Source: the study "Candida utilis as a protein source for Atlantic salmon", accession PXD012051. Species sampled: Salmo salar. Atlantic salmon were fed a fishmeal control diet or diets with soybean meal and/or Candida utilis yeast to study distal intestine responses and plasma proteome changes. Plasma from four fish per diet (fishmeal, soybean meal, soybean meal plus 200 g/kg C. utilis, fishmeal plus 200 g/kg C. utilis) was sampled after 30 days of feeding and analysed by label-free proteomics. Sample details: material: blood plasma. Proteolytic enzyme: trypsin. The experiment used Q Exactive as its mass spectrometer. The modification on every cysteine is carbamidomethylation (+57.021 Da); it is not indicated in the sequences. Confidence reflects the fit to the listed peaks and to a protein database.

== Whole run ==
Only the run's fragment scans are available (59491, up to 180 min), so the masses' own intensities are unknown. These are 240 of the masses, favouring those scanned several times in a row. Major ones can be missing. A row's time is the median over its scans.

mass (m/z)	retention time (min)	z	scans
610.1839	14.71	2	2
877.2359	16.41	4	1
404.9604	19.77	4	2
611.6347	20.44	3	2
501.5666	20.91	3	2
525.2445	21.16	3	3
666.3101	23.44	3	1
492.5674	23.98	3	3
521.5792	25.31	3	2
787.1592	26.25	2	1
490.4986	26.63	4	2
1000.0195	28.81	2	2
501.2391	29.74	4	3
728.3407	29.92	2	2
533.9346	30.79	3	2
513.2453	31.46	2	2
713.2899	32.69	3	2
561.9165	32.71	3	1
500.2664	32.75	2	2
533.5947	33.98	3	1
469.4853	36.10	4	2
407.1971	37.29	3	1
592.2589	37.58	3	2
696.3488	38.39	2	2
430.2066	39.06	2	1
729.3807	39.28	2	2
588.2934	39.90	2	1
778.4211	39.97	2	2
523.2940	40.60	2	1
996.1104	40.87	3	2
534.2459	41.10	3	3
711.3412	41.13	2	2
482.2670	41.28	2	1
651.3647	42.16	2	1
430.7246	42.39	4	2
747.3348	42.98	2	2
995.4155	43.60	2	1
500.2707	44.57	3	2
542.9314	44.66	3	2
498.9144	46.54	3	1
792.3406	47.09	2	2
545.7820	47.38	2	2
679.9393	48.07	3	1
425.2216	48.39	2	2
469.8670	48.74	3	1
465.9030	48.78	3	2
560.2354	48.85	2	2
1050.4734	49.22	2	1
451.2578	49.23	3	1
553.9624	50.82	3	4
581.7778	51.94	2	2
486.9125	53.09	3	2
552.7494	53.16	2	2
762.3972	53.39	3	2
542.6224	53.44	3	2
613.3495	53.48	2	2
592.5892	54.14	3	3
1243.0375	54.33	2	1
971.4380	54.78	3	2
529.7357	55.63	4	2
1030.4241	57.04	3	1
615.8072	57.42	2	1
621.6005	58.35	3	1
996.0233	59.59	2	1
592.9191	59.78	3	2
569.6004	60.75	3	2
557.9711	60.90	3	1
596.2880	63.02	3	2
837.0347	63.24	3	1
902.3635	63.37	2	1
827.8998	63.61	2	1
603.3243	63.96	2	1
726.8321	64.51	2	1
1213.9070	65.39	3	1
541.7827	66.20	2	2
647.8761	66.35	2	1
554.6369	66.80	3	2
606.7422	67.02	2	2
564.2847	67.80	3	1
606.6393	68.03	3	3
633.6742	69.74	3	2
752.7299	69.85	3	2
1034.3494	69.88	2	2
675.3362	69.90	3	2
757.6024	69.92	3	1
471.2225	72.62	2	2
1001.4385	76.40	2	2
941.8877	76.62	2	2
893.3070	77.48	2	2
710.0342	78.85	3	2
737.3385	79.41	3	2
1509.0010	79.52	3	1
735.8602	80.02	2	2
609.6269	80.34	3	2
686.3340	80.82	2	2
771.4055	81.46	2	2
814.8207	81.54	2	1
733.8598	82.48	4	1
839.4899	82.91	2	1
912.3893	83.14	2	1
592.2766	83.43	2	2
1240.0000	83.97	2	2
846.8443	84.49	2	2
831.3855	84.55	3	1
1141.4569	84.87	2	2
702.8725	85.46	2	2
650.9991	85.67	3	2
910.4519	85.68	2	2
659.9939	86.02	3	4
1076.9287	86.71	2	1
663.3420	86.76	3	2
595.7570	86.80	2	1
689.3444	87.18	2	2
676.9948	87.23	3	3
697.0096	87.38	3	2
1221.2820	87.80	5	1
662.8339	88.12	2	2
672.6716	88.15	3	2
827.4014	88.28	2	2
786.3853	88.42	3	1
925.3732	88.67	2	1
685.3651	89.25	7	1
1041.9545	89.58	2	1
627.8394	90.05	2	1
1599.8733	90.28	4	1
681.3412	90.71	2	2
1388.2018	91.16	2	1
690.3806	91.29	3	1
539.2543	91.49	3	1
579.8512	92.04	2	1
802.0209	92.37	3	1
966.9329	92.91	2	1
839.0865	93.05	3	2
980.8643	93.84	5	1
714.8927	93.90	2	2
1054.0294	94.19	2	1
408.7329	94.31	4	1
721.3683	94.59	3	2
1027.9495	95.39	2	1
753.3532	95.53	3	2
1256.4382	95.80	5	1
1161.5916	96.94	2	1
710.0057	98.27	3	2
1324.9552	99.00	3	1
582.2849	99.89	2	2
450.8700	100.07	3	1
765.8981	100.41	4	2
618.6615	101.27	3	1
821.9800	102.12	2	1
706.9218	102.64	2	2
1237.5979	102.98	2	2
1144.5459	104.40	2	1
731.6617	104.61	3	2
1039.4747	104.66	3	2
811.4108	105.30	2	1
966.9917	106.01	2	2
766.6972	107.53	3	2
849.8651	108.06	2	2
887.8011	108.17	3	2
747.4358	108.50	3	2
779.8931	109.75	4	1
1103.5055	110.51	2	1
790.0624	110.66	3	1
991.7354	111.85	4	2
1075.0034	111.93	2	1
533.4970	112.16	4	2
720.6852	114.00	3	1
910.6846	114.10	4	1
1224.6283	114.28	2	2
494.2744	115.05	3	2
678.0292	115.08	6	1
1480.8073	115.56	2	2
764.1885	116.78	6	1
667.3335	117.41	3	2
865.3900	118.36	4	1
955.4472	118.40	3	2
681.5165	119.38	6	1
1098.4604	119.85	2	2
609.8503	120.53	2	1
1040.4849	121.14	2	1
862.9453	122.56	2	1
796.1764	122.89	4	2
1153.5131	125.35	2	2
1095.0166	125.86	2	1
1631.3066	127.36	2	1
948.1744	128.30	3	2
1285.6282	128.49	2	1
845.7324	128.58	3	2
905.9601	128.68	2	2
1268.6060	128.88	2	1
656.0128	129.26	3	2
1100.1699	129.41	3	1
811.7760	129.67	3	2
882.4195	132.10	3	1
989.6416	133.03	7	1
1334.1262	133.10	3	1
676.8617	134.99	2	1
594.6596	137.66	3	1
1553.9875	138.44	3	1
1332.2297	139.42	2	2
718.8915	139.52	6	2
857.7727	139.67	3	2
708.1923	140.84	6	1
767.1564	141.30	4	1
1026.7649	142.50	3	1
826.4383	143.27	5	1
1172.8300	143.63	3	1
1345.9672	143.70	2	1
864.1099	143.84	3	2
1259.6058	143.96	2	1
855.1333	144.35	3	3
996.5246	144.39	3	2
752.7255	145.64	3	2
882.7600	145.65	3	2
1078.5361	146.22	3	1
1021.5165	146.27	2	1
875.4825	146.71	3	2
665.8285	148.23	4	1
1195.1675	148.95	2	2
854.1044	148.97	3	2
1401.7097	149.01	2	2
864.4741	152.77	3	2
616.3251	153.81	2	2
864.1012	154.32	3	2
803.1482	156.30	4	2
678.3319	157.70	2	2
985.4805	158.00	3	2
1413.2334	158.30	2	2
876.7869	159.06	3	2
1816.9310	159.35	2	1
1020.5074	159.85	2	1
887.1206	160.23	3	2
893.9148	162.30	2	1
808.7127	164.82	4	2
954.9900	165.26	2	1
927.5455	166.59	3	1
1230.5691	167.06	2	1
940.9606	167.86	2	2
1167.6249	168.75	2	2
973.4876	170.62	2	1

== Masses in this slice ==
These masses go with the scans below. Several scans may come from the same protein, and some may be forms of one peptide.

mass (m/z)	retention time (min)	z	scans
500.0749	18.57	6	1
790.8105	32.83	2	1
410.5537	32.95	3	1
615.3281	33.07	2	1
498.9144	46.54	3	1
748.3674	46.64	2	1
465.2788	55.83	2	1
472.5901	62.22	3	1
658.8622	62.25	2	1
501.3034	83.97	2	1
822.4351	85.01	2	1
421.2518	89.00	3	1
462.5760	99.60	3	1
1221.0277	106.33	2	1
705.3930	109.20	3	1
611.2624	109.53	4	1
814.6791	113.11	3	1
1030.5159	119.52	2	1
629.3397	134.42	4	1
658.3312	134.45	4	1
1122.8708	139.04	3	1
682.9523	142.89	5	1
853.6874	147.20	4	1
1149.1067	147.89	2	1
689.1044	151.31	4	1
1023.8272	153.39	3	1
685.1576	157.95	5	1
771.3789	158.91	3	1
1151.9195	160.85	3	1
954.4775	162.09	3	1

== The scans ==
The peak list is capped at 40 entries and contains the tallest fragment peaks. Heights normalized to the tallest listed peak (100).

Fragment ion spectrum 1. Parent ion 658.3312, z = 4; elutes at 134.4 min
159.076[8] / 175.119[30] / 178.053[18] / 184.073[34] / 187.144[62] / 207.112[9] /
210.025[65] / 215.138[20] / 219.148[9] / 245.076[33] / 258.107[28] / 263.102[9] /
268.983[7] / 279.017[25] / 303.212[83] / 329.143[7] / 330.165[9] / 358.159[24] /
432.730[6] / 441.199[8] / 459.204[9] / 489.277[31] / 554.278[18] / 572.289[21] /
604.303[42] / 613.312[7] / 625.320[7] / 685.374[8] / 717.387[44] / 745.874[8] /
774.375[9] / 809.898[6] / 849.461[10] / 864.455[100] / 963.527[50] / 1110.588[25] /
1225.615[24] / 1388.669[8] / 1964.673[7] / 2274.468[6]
Proposed peptides:
1. TLDELIAAGEAGTYDFVFIDADKR (prob. 0.99)
Protein: Catechol O-methyltransferase domain-containing protein 1-like (LOC106577229, A0A1S3N5N5)
Peak labels:
175.12	y1 +R
303.21	y2 +K
489.28	y4 +AD
604.30	y5 +D
717.39	y6 +I
864.46	y7 +F
432.73	y7(2+)
963.53	y8 +V
1110.59	y9 +F
1225.62	y10 +D
613.31	y10(2+)
1388.67	y11 +Y
215.14	b2 +TL
330.17	b3 +D
459.20	b4 +E
572.29	b5 +L
685.37	b6 +I
441.20	b4-18
554.28	b5-18
187.14	a2
159.08	int GT
245.08	int DE
258.11	int AGE
263.10	int DF
329.14	int AAGE
358.16	int LDE

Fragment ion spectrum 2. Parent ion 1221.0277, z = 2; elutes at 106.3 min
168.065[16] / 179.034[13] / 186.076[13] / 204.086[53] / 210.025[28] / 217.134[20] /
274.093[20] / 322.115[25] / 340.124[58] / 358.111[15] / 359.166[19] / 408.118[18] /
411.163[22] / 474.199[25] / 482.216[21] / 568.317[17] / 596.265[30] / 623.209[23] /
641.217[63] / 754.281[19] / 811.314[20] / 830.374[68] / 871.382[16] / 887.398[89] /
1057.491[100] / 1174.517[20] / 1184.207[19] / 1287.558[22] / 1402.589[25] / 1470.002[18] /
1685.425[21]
Proposed peptides:
1. SDHADDIGFMFGSCFWNGHIK (prob. 0.90)
Protein: Carboxylic ester hydrolase (ces3, A0A1S3KM69)
Peak labels:
568.32	y5
340.12	b3 +SDH
411.16	b4 +A
641.22	b6 +DD
811.31	b8 +IG
322.12	b3-18
623.21	b6-18

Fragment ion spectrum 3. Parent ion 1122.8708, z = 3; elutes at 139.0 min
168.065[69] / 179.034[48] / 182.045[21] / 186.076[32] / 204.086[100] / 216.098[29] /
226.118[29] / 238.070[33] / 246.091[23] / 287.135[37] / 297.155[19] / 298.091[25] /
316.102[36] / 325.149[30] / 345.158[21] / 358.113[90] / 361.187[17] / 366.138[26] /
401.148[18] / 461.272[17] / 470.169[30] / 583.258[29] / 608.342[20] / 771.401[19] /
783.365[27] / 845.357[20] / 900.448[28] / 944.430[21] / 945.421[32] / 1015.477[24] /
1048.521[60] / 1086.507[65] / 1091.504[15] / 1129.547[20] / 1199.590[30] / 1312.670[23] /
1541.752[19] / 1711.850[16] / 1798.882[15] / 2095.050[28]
Proposed peptides:
1. QSAMSIMNVFYPAGASGLNDLIADEYFKDAK (prob. 0.99)
Protein: Carboxylic ester hydrolase (ces3, A0A1S3KM69)
Peak labels:
461.27	y4
608.34	y5 +F
771.40	y6 +Y
900.45	y7 +E
1015.48	y8 +D
1086.51	y9 +A
1199.59	y10 +I
1312.67	y11 +L
1541.75	y13 +ND
1711.85	y15 +GL
1798.88	y16 +S
2095.05	y20
1129.55	y21(2+) +Y
216.10	b2 +QS
287.14	b3 +A
401.15	b4-17
845.36	b8-18
944.43	b9-18
945.42	b9-17
1091.50	b10-18
226.12	int PAG
297.16	int PAGA
345.16	int MNV
361.19	int NVF

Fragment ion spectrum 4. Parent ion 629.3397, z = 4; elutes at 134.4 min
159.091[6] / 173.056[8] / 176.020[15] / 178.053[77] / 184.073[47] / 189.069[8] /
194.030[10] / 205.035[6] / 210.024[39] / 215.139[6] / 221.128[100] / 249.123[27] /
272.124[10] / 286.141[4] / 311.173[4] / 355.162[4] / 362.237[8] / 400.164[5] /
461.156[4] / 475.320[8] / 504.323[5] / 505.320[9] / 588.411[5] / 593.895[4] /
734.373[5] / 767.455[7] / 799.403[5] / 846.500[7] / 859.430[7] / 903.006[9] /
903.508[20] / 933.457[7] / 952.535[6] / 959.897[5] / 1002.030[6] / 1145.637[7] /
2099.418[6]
Proposed peptides:
1. TFMGATVDGVFLKDLAEELLKSK selected as M+2 (prob. 0.90)
Protein: Carboxylic ester hydrolase (ces3, A0A1S3KM69)
Peak labels:
362.24	y3 +KSK
475.32	y4 +L
588.41	y5 +L
846.50	y7 +EE
1145.64	y10 +DLA
767.46	y13(2+) +FLK
903.01	y16(2+) +DGV
952.54	y17(2+) +V
249.12	b2 +TF
221.13	a2
272.12	int VDG
903.51	y16(2+)+i

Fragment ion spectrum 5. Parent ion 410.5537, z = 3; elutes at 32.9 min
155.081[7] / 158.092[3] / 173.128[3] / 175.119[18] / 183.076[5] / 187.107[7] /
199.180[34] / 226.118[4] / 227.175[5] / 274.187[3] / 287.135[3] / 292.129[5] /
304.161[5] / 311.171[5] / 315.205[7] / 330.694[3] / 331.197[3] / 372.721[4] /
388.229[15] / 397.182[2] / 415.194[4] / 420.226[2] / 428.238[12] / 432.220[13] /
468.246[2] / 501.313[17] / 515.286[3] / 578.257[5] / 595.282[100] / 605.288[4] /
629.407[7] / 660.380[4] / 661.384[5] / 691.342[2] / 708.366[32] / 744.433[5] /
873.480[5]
Proposed peptides:
1. EAGVEDKINVR (prob. 0.99)
Protein: Catechol O-methyltransferase domain-containing protein 1-like (LOC106577229, A0A1S3N5N5)
Peak labels:
175.12	y1 +R
274.19	y2 +V
388.23	y3 +N
501.31	y4 +I
629.41	y5 +K
315.21	y5(2+)
744.43	y6 +D
372.72	y6(2+)
873.48	y7 +E
515.29	y9(2+) +GV
158.09	y1-17
428.24	y7-18(2+)
183.08	b2-18

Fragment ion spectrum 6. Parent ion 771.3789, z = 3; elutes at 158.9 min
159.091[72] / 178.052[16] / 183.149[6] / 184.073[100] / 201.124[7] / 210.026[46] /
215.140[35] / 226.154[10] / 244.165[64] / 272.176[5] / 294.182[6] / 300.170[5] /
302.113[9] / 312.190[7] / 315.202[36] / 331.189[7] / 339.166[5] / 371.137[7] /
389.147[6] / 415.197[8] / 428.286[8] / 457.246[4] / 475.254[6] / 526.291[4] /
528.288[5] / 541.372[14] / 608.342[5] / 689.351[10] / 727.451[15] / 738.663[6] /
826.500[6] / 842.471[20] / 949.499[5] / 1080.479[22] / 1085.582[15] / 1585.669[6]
Proposed peptides:
1. YPLTVDFEDFGWDWIIAPK (prob. 0.99)
Protein: Growth/differentiation factor 8 (GDF-8, Q9DDI8)
Peak labels:
244.17	y2 +PK
315.20	y3 +A
428.29	y4 +I
541.37	y5 +I
727.45	y6 +W
842.47	y7 +D
1085.58	y9 +GW
475.25	b4
689.35	b6 +VD
1080.48	b9 +FED
1585.67	b13
226.15	y2-18
457.25	b4-18
201.12	int TV
215.14	int LT
272.18	int WI-28
294.18	int PLT-18
300.17	int WI
302.11	int WD
312.19	int PLT
415.20	int DWI
159.09	Imm-W

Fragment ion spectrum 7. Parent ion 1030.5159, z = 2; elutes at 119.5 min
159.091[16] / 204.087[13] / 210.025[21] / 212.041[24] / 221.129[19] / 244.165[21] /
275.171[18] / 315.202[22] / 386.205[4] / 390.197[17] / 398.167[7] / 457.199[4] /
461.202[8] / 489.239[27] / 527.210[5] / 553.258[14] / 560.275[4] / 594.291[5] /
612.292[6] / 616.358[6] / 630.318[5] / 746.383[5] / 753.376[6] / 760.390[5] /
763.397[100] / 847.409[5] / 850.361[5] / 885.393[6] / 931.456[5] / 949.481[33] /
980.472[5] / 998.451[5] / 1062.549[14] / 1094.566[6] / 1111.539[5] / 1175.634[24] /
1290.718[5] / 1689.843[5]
Proposed peptides:
1. TGSPNGEELILWPLYDQK (prob. 0.90)
Protein: Carboxylic ester hydrolase (ces3, A0A1S3KM69)
Peak labels:
275.17	y2 +QK
390.20	y3 +D
553.26	y4 +Y
763.40	y6 +PL
949.48	y7 +W
1062.55	y8 +L
1175.63	y9 +I
457.20	b5
885.39	b9
746.38	y6-17
931.46	y7-18
980.47	b10-18
398.17	int PNGE
527.21	int PNGEE
159.09	Imm-W

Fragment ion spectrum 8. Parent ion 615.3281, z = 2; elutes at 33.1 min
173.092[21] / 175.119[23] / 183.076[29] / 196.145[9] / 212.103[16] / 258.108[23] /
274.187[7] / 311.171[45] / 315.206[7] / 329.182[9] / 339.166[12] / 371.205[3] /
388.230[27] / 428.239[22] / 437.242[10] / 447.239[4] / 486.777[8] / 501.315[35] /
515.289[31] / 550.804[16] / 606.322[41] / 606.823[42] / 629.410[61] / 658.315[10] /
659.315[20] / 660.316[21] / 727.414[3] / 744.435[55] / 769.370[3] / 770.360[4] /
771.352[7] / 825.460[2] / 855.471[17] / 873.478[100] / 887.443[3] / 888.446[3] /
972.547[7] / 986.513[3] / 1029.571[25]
The same neutral mass as scan 5, in a different charge state and at about the same time. Shared peaks include scan 5's y2, y3, y4, y5, y5(2+), y6, y7 and y9(2+).
Proposed peptides:
1. EAGVEDKINVR (prob. 0.99)
Protein: Catechol O-methyltransferase domain-containing protein 1-like (LOC106577229, A0A1S3N5N5)
Peak labels:
175.12	y1 +R
274.19	y2 +V
388.23	y3 +N
501.32	y4 +I
629.41	y5 +K
315.21	y5(2+)
744.44	y6 +D
873.48	y7 +E
437.24	y7(2+)
972.55	y8 +V
486.78	y8(2+)
1029.57	y9 +G
515.29	y9(2+)
550.80	y10(2+) +A
258.11	b3 +EAG
371.21	y3-17
727.41	y6-17
855.47	y7-18
428.24	y7-18(2+)
183.08	b2-18
339.17	b4-18
173.09	a2
606.32	p-18(2+)
606.82	p-18(2+)+i

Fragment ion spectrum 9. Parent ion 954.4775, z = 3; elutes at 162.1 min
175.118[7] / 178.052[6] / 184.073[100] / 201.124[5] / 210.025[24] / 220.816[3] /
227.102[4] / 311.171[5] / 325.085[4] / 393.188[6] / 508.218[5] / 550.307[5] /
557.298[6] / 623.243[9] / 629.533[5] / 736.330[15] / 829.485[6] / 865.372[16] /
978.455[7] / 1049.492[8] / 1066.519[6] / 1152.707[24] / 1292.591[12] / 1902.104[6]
Proposed peptides:
1. NTLVELLSELTQVENEAIELDDMSR (prob. 0.90)
Protein: Somatostatin-1A (SMS1A, B5XB41)
Peak labels:
175.12	y1 +R
393.19	y3 +MS
508.22	y4 +D
623.24	y5 +D
736.33	y6 +L
865.37	y7 +E
978.46	y8 +I
1049.49	y9 +A
1292.59	y11 +NE
557.30	b5
311.17	b3-18

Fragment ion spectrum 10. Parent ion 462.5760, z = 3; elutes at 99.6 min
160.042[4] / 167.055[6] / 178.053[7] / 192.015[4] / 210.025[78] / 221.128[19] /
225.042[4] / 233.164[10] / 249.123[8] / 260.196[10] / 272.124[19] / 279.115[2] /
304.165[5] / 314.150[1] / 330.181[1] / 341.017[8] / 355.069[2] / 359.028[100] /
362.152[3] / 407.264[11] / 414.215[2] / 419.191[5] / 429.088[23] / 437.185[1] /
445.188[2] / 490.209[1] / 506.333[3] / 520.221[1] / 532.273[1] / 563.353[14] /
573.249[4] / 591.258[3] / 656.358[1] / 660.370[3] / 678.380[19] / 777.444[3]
Proposed peptides:
1. TFMGATVDGVFLK (prob. 0.99)
Protein: Carboxylic ester hydrolase (ces3, A0A1S3KM69)
Peak labels:
260.20	y2 +LK
407.26	y3 +F
506.33	y4 +V
563.35	y5 +G
678.38	y6 +D
777.44	y7 +V
249.12	b2 +TF
437.19	b4 +MG
660.37	y6-18
362.15	b3-18
490.21	b5-18
591.26	b6-18
221.13	a2
272.12	int VDG
304.17	int GVF
419.19	int DGVF

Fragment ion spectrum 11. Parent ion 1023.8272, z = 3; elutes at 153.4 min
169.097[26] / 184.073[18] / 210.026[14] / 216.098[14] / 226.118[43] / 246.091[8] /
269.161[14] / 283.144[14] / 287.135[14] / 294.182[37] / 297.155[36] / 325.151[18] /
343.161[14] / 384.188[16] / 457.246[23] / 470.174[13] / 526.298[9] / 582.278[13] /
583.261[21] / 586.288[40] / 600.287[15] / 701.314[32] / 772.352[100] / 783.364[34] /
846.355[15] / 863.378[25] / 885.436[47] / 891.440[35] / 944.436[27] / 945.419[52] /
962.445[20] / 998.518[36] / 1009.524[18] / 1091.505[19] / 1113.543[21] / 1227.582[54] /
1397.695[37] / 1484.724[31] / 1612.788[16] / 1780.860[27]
Proposed peptides:
1. QSAMSIMNVFYP(+15.99)AGASGLNDLIADEYFK selected as M+1 (prob. 0.90)
Protein: Carboxylic ester hydrolase (ces3, A0A1S3KM69)
Peak labels:
294.18	y2 +FK
457.25	y3 +Y
586.29	y4 +E
701.31	y5 +D
772.35	y6 +A
885.44	y7 +I
998.52	y8 +L
1113.54	y9 +D
1227.58	y10 +N
1397.70	y12 +GL
1484.72	y13 +S
1612.79	y15 +GA
216.10	b2 +QS
287.14	b3 +A
863.38	b8
962.45	b9 +V
600.29	b6-18
846.36	b8-17
944.44	b9-18
945.42	b9-17
1091.51	b10-18
246.09	int MN
343.16	int LND

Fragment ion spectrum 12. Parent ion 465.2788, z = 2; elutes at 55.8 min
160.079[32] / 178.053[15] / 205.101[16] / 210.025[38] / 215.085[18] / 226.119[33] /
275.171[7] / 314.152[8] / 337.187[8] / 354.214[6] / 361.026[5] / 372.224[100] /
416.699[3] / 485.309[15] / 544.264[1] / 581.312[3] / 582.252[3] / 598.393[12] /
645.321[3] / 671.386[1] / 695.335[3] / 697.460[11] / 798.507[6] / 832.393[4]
Proposed peptides:
1. MTVLLPQK (prob. 0.99)
Protein: Carboxylic ester hydrolase (ces3, A0A1S3KM69)
Peak labels:
275.17	y2 +QK
372.22	y3 +P
485.31	y4 +L
598.39	y5 +L
697.46	y6 +V
798.51	y7 +T
354.21	y3-18
215.09	b2-18
314.15	b3-18
205.10	a2
226.12	int PQ

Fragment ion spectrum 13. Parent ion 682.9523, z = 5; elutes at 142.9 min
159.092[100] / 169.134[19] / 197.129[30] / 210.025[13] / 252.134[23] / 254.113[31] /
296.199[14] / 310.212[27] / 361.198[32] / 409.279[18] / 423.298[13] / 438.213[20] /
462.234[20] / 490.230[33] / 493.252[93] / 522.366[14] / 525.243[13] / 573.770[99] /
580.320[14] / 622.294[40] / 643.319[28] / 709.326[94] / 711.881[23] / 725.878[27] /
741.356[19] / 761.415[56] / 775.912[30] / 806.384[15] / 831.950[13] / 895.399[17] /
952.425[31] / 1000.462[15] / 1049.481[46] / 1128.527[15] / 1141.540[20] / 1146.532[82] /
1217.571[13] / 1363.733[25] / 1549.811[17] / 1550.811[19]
Proposed peptides:
1. VPVLLGVTNHEFGWILPSSFAPPGWSEGFNR (prob. 0.99)
Protein: Carboxylic ester hydrolase (ces3, A0A1S3KM69)
Peak labels:
493.25	y4
622.29	y5 +E
709.33	y6 +S
895.40	y7 +W
952.43	y8 +G
1049.48	y9 +P
525.24	y9(2+)
1146.53	y10 +P
573.77	y10(2+)
1217.57	y11 +A
197.13	b2 +VP
296.20	b3 +V
409.28	b4 +L
522.37	b5 +L
580.32	b11(2+)
1363.73	b13 +FG
1549.81	b14 +W
831.95	b15(2+) +I
1128.53	y10-18
169.13	a2
252.13	int PPG
310.21	int PVL
423.30	int PVLL
438.21	int PPGW
490.23	int PSSFA
159.09	Imm-W
1550.81	b14+i

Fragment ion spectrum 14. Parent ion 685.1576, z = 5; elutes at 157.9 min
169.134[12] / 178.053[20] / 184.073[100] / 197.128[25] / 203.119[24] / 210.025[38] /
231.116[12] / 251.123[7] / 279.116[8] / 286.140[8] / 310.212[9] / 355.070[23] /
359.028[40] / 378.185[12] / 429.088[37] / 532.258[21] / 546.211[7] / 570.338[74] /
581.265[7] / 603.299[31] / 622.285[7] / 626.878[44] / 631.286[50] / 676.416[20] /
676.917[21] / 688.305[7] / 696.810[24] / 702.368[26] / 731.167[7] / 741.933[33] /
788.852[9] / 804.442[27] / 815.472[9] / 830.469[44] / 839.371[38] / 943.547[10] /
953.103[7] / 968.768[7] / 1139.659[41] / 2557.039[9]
Proposed peptides:
1. TPEDIRDGFTEMLGDLFMVLPVIKVAGYHR selected as M+2 (prob. 0.90)
Protein: Carboxylic ester hydrolase (ces3, A0A1S3KM69)
Peak labels:
532.26	y4
603.30	y5 +A
702.37	y6 +V
830.47	y7 +K
943.55	y8 +I
1139.66	y10 +PV
570.34	y10(2+)
626.88	y11(2+) +L
676.42	y12(2+) +V
741.93	y13(2+) +M
815.47	y14(2+) +F
631.29	b11(2+)
696.81	b12(2+) +M
839.37	b15(2+) +LGD
622.29	b11-18(2+)
688.31	b12-17(2+)
169.13	int PV-28
197.13	int PV
203.12	int MV-28
231.12	int MV
251.12	int FM-28
279.12	int FM
286.14	int LGD
310.21	int VLP
378.19	int FMV
676.92	y12(2+)+i

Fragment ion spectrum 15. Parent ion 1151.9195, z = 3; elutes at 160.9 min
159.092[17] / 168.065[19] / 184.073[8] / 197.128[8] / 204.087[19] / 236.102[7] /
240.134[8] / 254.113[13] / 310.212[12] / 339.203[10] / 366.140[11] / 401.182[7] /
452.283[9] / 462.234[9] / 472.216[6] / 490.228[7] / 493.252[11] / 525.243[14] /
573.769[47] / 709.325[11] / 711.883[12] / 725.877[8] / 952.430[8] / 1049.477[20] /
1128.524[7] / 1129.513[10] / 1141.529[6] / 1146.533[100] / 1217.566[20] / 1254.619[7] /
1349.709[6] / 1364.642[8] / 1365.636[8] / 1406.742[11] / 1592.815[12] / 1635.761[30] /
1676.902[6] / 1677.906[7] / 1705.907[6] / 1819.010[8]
Compared with scan 13, the neutral mass is about 43.01 Da heavier. Recurring here: scan 13's y4, y6, y8, y9, y9(2+), y10, y10(2+) and y11. Moved by the same mass: that scan's b2 to 240.13, b3 to 339.20, b4 to 452.28, b13 to 1406.74, b14 to 1592.82.
Proposed peptides:
1. (+43.01)-VPVLLGVTNHEFGWILPSSFAPPGWSEGFNR (prob. 0.65)
2. anything else (prob. 0.35)
Protein: Carboxylic ester hydrolase (ces3, A0A1S3KM69), if the peptide is right
Peak labels:
493.25	y4
709.33	y6 +SE
952.43	y8 +GW
1049.48	y9 +P
525.24	y9(2+)
1146.53	y10 +P
573.77	y10(2+)
1217.57	y11 +A
1364.64	y12 +F
1635.76	y15 +PSS
240.13	b2 +(+43.01)-VP
339.20	b3 +V
452.28	b4 +L
1349.71	b12
1406.74	b13 +G
1592.82	b14 +W
1705.91	b15 +I
1819.01	b16 +L
1128.52	y10-18
1129.51	y10-17
1677.91	a15
197.13	int PV
310.21	int PVL
490.23	int PSSFA
159.09	Imm-W
1365.64	y12+i

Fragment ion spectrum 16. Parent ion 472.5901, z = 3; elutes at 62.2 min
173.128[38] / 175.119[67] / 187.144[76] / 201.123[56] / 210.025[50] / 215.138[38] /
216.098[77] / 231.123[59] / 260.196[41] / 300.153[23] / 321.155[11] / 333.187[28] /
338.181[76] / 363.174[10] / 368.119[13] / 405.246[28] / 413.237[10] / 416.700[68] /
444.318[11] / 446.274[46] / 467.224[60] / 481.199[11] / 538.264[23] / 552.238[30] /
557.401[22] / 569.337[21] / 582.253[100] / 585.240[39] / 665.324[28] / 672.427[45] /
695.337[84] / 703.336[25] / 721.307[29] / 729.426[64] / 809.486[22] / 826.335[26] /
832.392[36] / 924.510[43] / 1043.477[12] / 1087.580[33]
Proposed peptides:
1. ISQYN(+0.98)HDIALLK (prob. 0.98)
Protein: Coagulation factor IX (f9b, A0A1S3RIB5)
Peak labels:
260.20	y2 +LK
187.14	y3(2+) +L
444.32	y4 +A
557.40	y5 +I
672.43	y6 +D
809.49	y7 +H
405.25	y7(2+)
924.51	y8 +N(+0.98)
1087.58	y9 +Y
201.12	b2 +IS
1043.48	b9
173.13	a2
300.15	int DIA
368.12	int N(+0.98)HD
413.24	int DIAL
481.20	int N(+0.98)HDI

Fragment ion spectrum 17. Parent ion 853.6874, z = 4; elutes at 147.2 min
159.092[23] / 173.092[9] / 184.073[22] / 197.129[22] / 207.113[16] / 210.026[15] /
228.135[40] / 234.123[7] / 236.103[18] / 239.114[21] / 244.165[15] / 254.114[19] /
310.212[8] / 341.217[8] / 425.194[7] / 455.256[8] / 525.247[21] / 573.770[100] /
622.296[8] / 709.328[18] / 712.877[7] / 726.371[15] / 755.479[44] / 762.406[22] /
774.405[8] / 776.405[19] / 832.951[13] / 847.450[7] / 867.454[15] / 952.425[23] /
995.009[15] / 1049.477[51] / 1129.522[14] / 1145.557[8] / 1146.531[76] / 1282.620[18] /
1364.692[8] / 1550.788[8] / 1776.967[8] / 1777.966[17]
Relative to scan 13, this peptide measures about 1.00 Da heavier. Recurring here: scan 13's b2, y5, y6, y8, y9, y9(2+), y10 and y10(2+). Shifted by that mass: that scan's b14 to 1550.79.
Proposed peptides:
1. VPVLLGVTN(+0.98)HEFGWILPSSFAPPGWSEGFNR (prob. 0.60)
2. VPVLLGVTNHEFGWILPSSFAPPGWSEGFNR selected as M+1 (prob. 0.10)
3. anything else (prob. 0.30)
A deamidated peptide is hard to tell from a heavier isotope of the unmodified one.
Protein: Carboxylic ester hydrolase (ces3, A0A1S3KM69), if the peptide is right
Peak labels for the leading candidate:
622.30	y5
709.33	y6 +S
952.43	y8 +GW
1049.48	y9 +P
525.25	y9(2+)
1146.53	y10 +P
573.77	y10(2+)
197.13	b2 +VP
1550.79	b14
1776.97	b16 +IL
310.21	int PVL
159.09	Imm-W
1777.97	b16+i

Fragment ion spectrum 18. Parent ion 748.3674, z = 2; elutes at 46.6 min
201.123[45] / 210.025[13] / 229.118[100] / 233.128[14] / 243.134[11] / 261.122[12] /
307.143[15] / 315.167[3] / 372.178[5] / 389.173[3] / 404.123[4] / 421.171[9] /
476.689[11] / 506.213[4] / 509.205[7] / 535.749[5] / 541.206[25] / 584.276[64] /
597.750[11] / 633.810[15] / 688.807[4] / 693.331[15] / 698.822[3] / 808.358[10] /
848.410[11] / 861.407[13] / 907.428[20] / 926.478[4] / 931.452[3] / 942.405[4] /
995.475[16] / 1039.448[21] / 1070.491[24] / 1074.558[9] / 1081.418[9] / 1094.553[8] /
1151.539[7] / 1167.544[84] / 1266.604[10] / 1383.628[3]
Proposed peptides: unassigned

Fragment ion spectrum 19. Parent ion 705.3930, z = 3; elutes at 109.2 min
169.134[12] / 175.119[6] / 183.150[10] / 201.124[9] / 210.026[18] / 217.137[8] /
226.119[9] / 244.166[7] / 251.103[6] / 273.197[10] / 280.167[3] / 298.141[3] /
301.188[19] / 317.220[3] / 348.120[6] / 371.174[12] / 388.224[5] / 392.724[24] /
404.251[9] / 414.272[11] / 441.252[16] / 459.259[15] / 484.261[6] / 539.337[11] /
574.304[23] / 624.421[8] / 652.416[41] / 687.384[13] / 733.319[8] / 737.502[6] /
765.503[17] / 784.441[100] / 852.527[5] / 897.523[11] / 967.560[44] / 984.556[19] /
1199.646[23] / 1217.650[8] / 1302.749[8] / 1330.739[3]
Proposed peptides:
1. LRTPALLSDYSLPICLGPK (prob. 0.99)
Protein: Coagulation factor IX (f9b, A0A1S3RIB5)
Peak labels:
244.17	y2 +PK
301.19	y3 +G
414.27	y4 +L
574.30	y5 +C
687.38	y6 +I
784.44	y7 +P
392.72	y7(2+)
897.52	y8 +L
984.56	y9 +S
539.34	b5
652.42	b6 +L
765.50	b7 +L
852.53	b8 +S
967.56	b9 +D
1217.65	b11 +YS
1330.74	b12 +L
1199.65	b11-18
624.42	a6
737.50	a7
1302.75	a12
201.12	int LS
251.10	int YS
371.17	int PIC
484.26	int LPIC

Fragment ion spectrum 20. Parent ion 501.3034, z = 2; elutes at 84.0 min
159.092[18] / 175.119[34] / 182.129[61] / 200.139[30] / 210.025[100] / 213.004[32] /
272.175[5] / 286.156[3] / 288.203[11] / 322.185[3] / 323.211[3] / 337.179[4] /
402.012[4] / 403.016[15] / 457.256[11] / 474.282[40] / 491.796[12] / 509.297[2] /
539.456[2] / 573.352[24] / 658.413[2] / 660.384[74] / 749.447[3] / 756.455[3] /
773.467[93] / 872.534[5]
Proposed peptides:
1. QVLSVWLR selected as M+1 (prob. 0.99)
Protein: Growth/differentiation factor 8 (GDF-8, Q9DDI8)
Peak labels:
175.12	y1 +R
288.20	y2 +L
474.28	y3 +W
573.35	y4 +V
660.38	y5 +S
773.47	y6 +L
872.53	y7 +V
457.26	y3-17
322.19	y5-17(2+)
323.21	b3-18
200.14	a2
491.80	p-18(2+)
286.16	int VW
159.09	Imm-W

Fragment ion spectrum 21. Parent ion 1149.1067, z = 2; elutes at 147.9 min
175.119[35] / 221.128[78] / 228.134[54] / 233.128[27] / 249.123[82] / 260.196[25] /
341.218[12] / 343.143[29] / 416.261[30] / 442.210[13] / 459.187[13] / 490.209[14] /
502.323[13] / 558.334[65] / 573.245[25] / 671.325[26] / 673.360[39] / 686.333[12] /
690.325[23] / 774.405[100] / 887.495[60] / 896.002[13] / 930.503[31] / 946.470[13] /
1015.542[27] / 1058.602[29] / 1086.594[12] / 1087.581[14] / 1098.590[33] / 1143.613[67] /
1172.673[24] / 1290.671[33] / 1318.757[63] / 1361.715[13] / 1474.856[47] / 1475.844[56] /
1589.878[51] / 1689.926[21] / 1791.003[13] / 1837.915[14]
Relative to scan 10, the neutral mass is about 911.49 Da heavier. Shared peaks include that scan's b2 and y2. Shifted by that mass: that scan's y3 to 1318.76 (y11 here), y5 to 1474.86 (y13 here), y6 to 1589.88 (y14 here).
Proposed peptides:
1. TFMGATVDGVFLKDLAEELLK (prob. 0.90)
Protein: Carboxylic ester hydrolase (ces3, A0A1S3KM69)
Peak labels:
260.20	y2 +LK
502.32	y4 +EL
930.50	y8
1058.60	y9 +K
1318.76	y11 +FL
1474.86	y13 +GV
1589.88	y14 +D
1098.59	y20(2+)
249.12	b2 +TF
490.21	b5-18
690.33	b7-18
221.13	a2

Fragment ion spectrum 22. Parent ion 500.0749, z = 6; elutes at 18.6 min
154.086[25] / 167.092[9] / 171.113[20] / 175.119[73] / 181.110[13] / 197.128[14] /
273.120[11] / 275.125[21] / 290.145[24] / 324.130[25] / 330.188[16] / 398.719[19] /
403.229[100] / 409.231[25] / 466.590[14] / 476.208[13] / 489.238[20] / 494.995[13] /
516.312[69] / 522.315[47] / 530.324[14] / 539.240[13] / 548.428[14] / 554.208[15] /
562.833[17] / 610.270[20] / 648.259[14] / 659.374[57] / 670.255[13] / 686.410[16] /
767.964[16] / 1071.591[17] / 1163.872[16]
Proposed peptides:
1. VGEHNMQVKEGTEHDHAVAEHHIHPR selected as M+1 (prob. 0.55)
2. anything else (prob. 0.45)
Protein: Coagulation factor IX (f9b, A0A1S3RIB5), if the peptide is right
Peak labels:
175.12	y1 +R
409.23	y3 +HP
522.32	y4 +I
659.37	y5 +H
330.19	y5(2+)
398.72	y6(2+) +H
610.27	b16(3+)
324.13	int GEH

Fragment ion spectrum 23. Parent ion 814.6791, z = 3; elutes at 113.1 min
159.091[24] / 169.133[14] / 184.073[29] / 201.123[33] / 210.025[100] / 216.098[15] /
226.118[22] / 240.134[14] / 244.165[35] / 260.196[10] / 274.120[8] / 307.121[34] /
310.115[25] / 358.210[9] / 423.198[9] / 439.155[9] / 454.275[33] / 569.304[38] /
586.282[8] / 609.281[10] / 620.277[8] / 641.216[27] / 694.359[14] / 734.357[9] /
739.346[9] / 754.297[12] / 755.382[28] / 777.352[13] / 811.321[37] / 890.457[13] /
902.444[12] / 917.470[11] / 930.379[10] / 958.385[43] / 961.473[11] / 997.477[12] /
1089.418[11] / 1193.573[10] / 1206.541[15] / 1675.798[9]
Compared with scan 2, this peptide measures about 0.97 Da heavier. Shared peaks include that scan's b6 and b8. Shifted by that mass: that scan's y5 to 569.30.
Proposed peptides:
1. SDHADDIGFMFGSCFWN(+0.98)GHIK (prob. 0.98)
Protein: Carboxylic ester hydrolase (ces3, A0A1S3KM69)
Peak labels:
260.20	y2 +IK
454.28	y4 +GH
569.30	y5 +N(+0.98)
755.38	y6 +W
902.44	y7 +F
1206.54	y10 +GSC
641.22	b6
754.30	b7 +I
811.32	b8 +G
958.39	b9 +F
1089.42	b10 +M
310.12	int N(+0.98)GH
423.20	int N(+0.98)GHI
439.16	int DHAD
159.09	Imm-W

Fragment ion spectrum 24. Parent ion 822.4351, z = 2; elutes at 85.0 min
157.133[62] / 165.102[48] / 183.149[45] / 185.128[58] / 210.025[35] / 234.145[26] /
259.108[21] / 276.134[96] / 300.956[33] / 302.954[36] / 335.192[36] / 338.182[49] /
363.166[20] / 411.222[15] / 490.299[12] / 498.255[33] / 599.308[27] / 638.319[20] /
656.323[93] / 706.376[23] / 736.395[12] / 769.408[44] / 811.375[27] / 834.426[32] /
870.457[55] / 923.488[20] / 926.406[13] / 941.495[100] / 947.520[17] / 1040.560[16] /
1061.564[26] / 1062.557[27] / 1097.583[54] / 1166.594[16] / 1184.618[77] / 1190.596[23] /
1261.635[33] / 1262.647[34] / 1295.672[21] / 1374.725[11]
Proposed peptides:
1. AIFQSGVATLGTYTSK (prob. 0.99)
Protein: Carboxylic ester hydrolase (ces3, A0A1S3KM69)
Peak labels:
234.15	y2 +SK
335.19	y3 +T
498.26	y4 +Y
599.31	y5 +T
656.32	y6 +G
769.41	y7 +L
870.46	y8 +T
941.50	y9 +A
1040.56	y10 +V
1097.58	y11 +G
1184.62	y12 +S
185.13	b2 +AI
638.32	y6-18
923.49	y9-18
1166.59	y12-18
157.13	a2
276.13	int FQ
363.17	int FQS
Probably mixed in: VAPLAENLQSELTTR (2+, m/z 821.45): y4 490.30, y6 706.38, y7 834.43, y8 947.52, y9 1061.56, y10 1190.60, y11 1261.64, y12 1374.73

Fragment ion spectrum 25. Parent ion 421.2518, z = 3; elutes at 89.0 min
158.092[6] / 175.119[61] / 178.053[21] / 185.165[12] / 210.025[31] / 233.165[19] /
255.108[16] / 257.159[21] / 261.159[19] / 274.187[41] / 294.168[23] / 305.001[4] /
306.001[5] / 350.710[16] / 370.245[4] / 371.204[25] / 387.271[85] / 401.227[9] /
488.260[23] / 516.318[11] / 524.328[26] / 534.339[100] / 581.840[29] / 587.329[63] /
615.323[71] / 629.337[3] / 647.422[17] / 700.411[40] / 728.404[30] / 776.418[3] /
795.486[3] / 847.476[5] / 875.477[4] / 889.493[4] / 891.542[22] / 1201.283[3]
Proposed peptides:
1. VDRPFLFLVR (prob. 0.99)
Protein: Pigment epithelium-derived factor (LOC106603571, A0A1S3RKU6)
Peak labels:
175.12	y1 +R
274.19	y2 +V
387.27	y3 +L
534.34	y4 +F
647.42	y5 +L
891.54	y7 +PF
524.33	y8(2+) +R
581.84	y9(2+) +D
371.20	b3 +VDR
615.32	b5 +PF
728.40	b6 +L
875.48	b7 +F
158.09	y1-17
257.16	y2-17
370.25	y3-17
587.33	a5
700.41	a6
847.48	a7
233.17	int FL-28
261.16	int FL
401.23	int RPF

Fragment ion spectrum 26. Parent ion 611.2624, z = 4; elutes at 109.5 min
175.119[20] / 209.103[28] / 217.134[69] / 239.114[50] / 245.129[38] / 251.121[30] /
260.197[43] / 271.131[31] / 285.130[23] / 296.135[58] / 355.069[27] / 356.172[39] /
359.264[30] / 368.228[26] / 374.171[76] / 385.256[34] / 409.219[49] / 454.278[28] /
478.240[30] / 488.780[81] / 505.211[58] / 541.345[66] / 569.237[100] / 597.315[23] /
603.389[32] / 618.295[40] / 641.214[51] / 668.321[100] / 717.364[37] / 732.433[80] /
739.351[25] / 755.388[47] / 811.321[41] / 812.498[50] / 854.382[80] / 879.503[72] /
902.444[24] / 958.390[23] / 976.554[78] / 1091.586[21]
The same neutral mass as scan 23, at another charge, but 4 min earlier. Shared peaks include scan 23's b6, b8, b9, y2, y4, y6 and y7.
Proposed peptides:
1. SDHADDIGFMFGSCFWN(+0.98)GHIK (prob. 0.85)
2. anything else (prob. 0.15)
Protein: Carboxylic ester hydrolase (ces3, A0A1S3KM69)
Peak labels:
260.20	y2 +IK
454.28	y4 +GH
755.39	y6 +WN(+0.98)
902.44	y7 +F
641.21	b6
811.32	b8 +IG
958.39	b9 +F

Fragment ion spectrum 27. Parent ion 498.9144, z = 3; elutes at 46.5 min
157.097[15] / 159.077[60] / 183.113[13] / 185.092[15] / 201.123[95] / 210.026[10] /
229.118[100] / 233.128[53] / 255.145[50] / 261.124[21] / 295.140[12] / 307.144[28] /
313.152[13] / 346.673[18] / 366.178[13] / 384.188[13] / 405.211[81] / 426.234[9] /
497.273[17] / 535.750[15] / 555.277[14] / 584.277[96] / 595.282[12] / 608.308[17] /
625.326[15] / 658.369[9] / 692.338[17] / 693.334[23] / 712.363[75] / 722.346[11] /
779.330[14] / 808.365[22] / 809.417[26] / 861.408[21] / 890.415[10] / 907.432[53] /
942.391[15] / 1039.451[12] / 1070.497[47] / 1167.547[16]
Proposed peptides:
1. VEVPYVDRTECK (prob. 0.99)
Protein: Coagulation factor IX (f9b, A0A1S3RIB5)
Peak labels:
307.14	y2 +CK
693.33	y5 +RTE
808.37	y6 +D
907.43	y7 +V
1070.50	y8 +Y
535.75	y8(2+)
1167.55	y9 +P
584.28	y9(2+)
229.12	b2 +VE
201.12	a2
233.13	int PY-28
261.12	int PY

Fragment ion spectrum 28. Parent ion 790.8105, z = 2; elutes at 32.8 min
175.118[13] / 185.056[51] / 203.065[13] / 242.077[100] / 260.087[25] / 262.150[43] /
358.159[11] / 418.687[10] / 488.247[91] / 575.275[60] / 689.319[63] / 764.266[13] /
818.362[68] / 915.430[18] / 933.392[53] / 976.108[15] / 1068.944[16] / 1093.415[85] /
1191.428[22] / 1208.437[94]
Proposed peptides:
1. DSGLDCDENSPESR (prob. 0.99)
Protein: Growth/differentiation factor 8 (GDF-8, Q9DDI8)
Peak labels:
175.12	y1 +R
262.15	y2 +S
488.25	y4 +PE
575.28	y5 +S
689.32	y6 +N
818.36	y7 +E
933.39	y8 +D
1093.42	y9 +C
1208.44	y10 +D
203.07	b2 +DS
260.09	b3 +G
1191.43	y10-17
185.06	b2-18
242.08	b3-18

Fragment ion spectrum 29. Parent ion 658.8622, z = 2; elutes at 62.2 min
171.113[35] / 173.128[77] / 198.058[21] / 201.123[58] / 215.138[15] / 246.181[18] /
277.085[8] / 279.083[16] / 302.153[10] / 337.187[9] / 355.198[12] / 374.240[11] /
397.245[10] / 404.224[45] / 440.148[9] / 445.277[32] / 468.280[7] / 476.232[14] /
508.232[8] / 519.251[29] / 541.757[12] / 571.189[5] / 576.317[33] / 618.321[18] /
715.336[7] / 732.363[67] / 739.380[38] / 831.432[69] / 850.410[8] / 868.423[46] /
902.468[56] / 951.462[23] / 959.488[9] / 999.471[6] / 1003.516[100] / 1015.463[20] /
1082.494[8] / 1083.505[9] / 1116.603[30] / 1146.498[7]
Proposed peptides:
1. SIITAVNVDQTR (prob. 0.99)
Protein: Coagulation factor IX (f9b, A0A1S3RIB5)
Peak labels:
404.22	y3 +QTR
519.25	y4 +D
618.32	y5 +V
732.36	y6 +N
831.43	y7 +V
902.47	y8 +A
1003.52	y9 +T
1116.60	y10 +I
201.12	b2 +SI
715.34	y6-17
397.25	b4-18
468.28	b5-18
173.13	a2
215.14	int IT
Probably mixed in: VAMM(+15.99)EYMAQVK (2+, m/z 658.81): b2 171.11, y2 246.18, b3 302.15, y3 374.24, y4 445.28, y5 576.32, y6 739.38, y7 868.42, y8 1015.46, y9 1146.50

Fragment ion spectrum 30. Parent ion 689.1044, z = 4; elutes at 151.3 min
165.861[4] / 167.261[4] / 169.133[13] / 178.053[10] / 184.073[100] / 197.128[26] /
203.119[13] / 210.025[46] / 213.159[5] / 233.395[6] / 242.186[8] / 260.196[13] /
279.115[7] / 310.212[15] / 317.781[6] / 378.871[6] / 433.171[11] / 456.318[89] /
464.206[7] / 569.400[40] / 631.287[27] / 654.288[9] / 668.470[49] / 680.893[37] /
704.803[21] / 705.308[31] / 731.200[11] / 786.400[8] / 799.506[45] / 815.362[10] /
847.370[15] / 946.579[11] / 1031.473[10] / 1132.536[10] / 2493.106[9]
Proposed peptides:
1. TPEDIRDGFTEM(+15.99)LGDLFMVLPVIK selected as M+1 (prob. 0.90)
Protein: Carboxylic ester hydrolase (ces3, A0A1S3KM69)
Peak labels:
260.20	y2 +IK
456.32	y4 +PV
569.40	y5 +L
668.47	y6 +V
799.51	y7 +M
946.58	y8 +F
1031.47	b9
631.29	b11(2+) +TE
704.80	b12(2+) +M(+15.99)
847.37	b15(2+) +LGD
242.19	y2-18
169.13	int PV-28
197.13	int PV
213.16	int VL
279.12	int FM
310.21	int VLP
433.17	int M(+15.99)LGD
705.31	b12(2+)+i

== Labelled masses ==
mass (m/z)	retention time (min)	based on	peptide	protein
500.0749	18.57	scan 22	VGEHNMQVKEGTEHDHAVAEHHIHPR selected as M+1 (uncertain)	f9b, if the peptide is right
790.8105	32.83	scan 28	DSGLDCDENSPESR	GDF-8
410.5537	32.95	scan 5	EAGVEDKINVR	Catechol O-methyltransferase domain-containing protein 1-like (A0A1S3N5N5)
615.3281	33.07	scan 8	EAGVEDKINVR	Catechol O-methyltransferase domain-containing protein 1-like (A0A1S3N5N5)
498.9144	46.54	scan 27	VEVPYVDRTECK	f9b
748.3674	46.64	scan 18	unknown	-
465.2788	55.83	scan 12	MTVLLPQK	ces3
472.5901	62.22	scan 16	ISQYN(+0.98)HDIALLK	f9b
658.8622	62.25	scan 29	SIITAVNVDQTR	f9b
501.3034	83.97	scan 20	QVLSVWLR selected as M+1	GDF-8
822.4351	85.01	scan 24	AIFQSGVATLGTYTSK	ces3
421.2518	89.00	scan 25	VDRPFLFLVR	Pigment epithelium-derived factor (A0A1S3RKU6)
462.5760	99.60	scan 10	TFMGATVDGVFLK	ces3
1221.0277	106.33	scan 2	SDHADDIGFMFGSCFWNGHIK	ces3
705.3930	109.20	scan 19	LRTPALLSDYSLPICLGPK	f9b
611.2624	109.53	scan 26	SDHADDIGFMFGSCFWN(+0.98)GHIK	ces3
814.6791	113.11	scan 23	SDHADDIGFMFGSCFWN(+0.98)GHIK	ces3
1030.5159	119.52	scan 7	TGSPNGEELILWPLYDQK	ces3
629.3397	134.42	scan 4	TFMGATVDGVFLKDLAEELLKSK selected as M+2	ces3
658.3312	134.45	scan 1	TLDELIAAGEAGTYDFVFIDADKR	Catechol O-methyltransferase domain-containing protein 1-like (A0A1S3N5N5)
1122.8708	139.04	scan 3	QSAMSIMNVFYPAGASGLNDLIADEYFKDAK	ces3
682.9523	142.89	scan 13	VPVLLGVTNHEFGWILPSSFAPPGWSEGFNR	ces3
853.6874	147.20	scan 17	VPVLLGVTN(+0.98)HEFGWILPSSFAPPGWSEGFNR (uncertain)	ces3, if the peptide is right
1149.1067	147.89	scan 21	TFMGATVDGVFLKDLAEELLK	ces3
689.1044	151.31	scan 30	TPEDIRDGFTEM(+15.99)LGDLFMVLPVIK selected as M+1	ces3
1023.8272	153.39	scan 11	QSAMSIMNVFYP(+15.99)AGASGLNDLIADEYFK selected as M+1	ces3
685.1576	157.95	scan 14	TPEDIRDGFTEMLGDLFMVLPVIKVAGYHR selected as M+2	ces3
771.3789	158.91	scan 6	YPLTVDFEDFGWDWIIAPK	GDF-8
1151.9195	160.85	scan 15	(+43.01)-VPVLLGVTNHEFGWILPSSFAPPGWSEGFNR (uncertain)	ces3, if the peptide is right
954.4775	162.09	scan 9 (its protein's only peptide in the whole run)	NTLVELLSELTQVENEAIELDDMSR	SMS1A (rests on one peptide)

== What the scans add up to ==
- Scans 1, 5 and 8: 2 peptides of Catechol O-methyltransferase domain-containing protein 1-like (LOC106577229, A0A1S3N5N5). These scans cover residues 134-144 and 151-174 of its 247 residues.
- Scans 2, 3, 4, 7, 10, 11, 12, 13, 14, 21, 23, 24, 26 and 30: 12 peptides of Carboxylic ester hydrolase (ces3, A0A1S3KM69). These scans cover residues 258-273, 317-339, 344-435, 463-483, 509-526 and 550-557 of its 569 residues. Scans 15 and 17 may belong here too.
- Scans 6, 20 and 28: 3 peptides of Growth/differentiation factor 8 (GDF-8, Q9DDI8). These scans cover residues 209-216, 265-278 and 282-300 of its 373 residues.
- Scans 16, 19, 27 and 29: 4 peptides of Coagulation factor IX (f9b, A0A1S3RIB5). These scans cover residues 189-200, 362-392 and 426-437 of its 525 residues. Scan 22 may belong here too.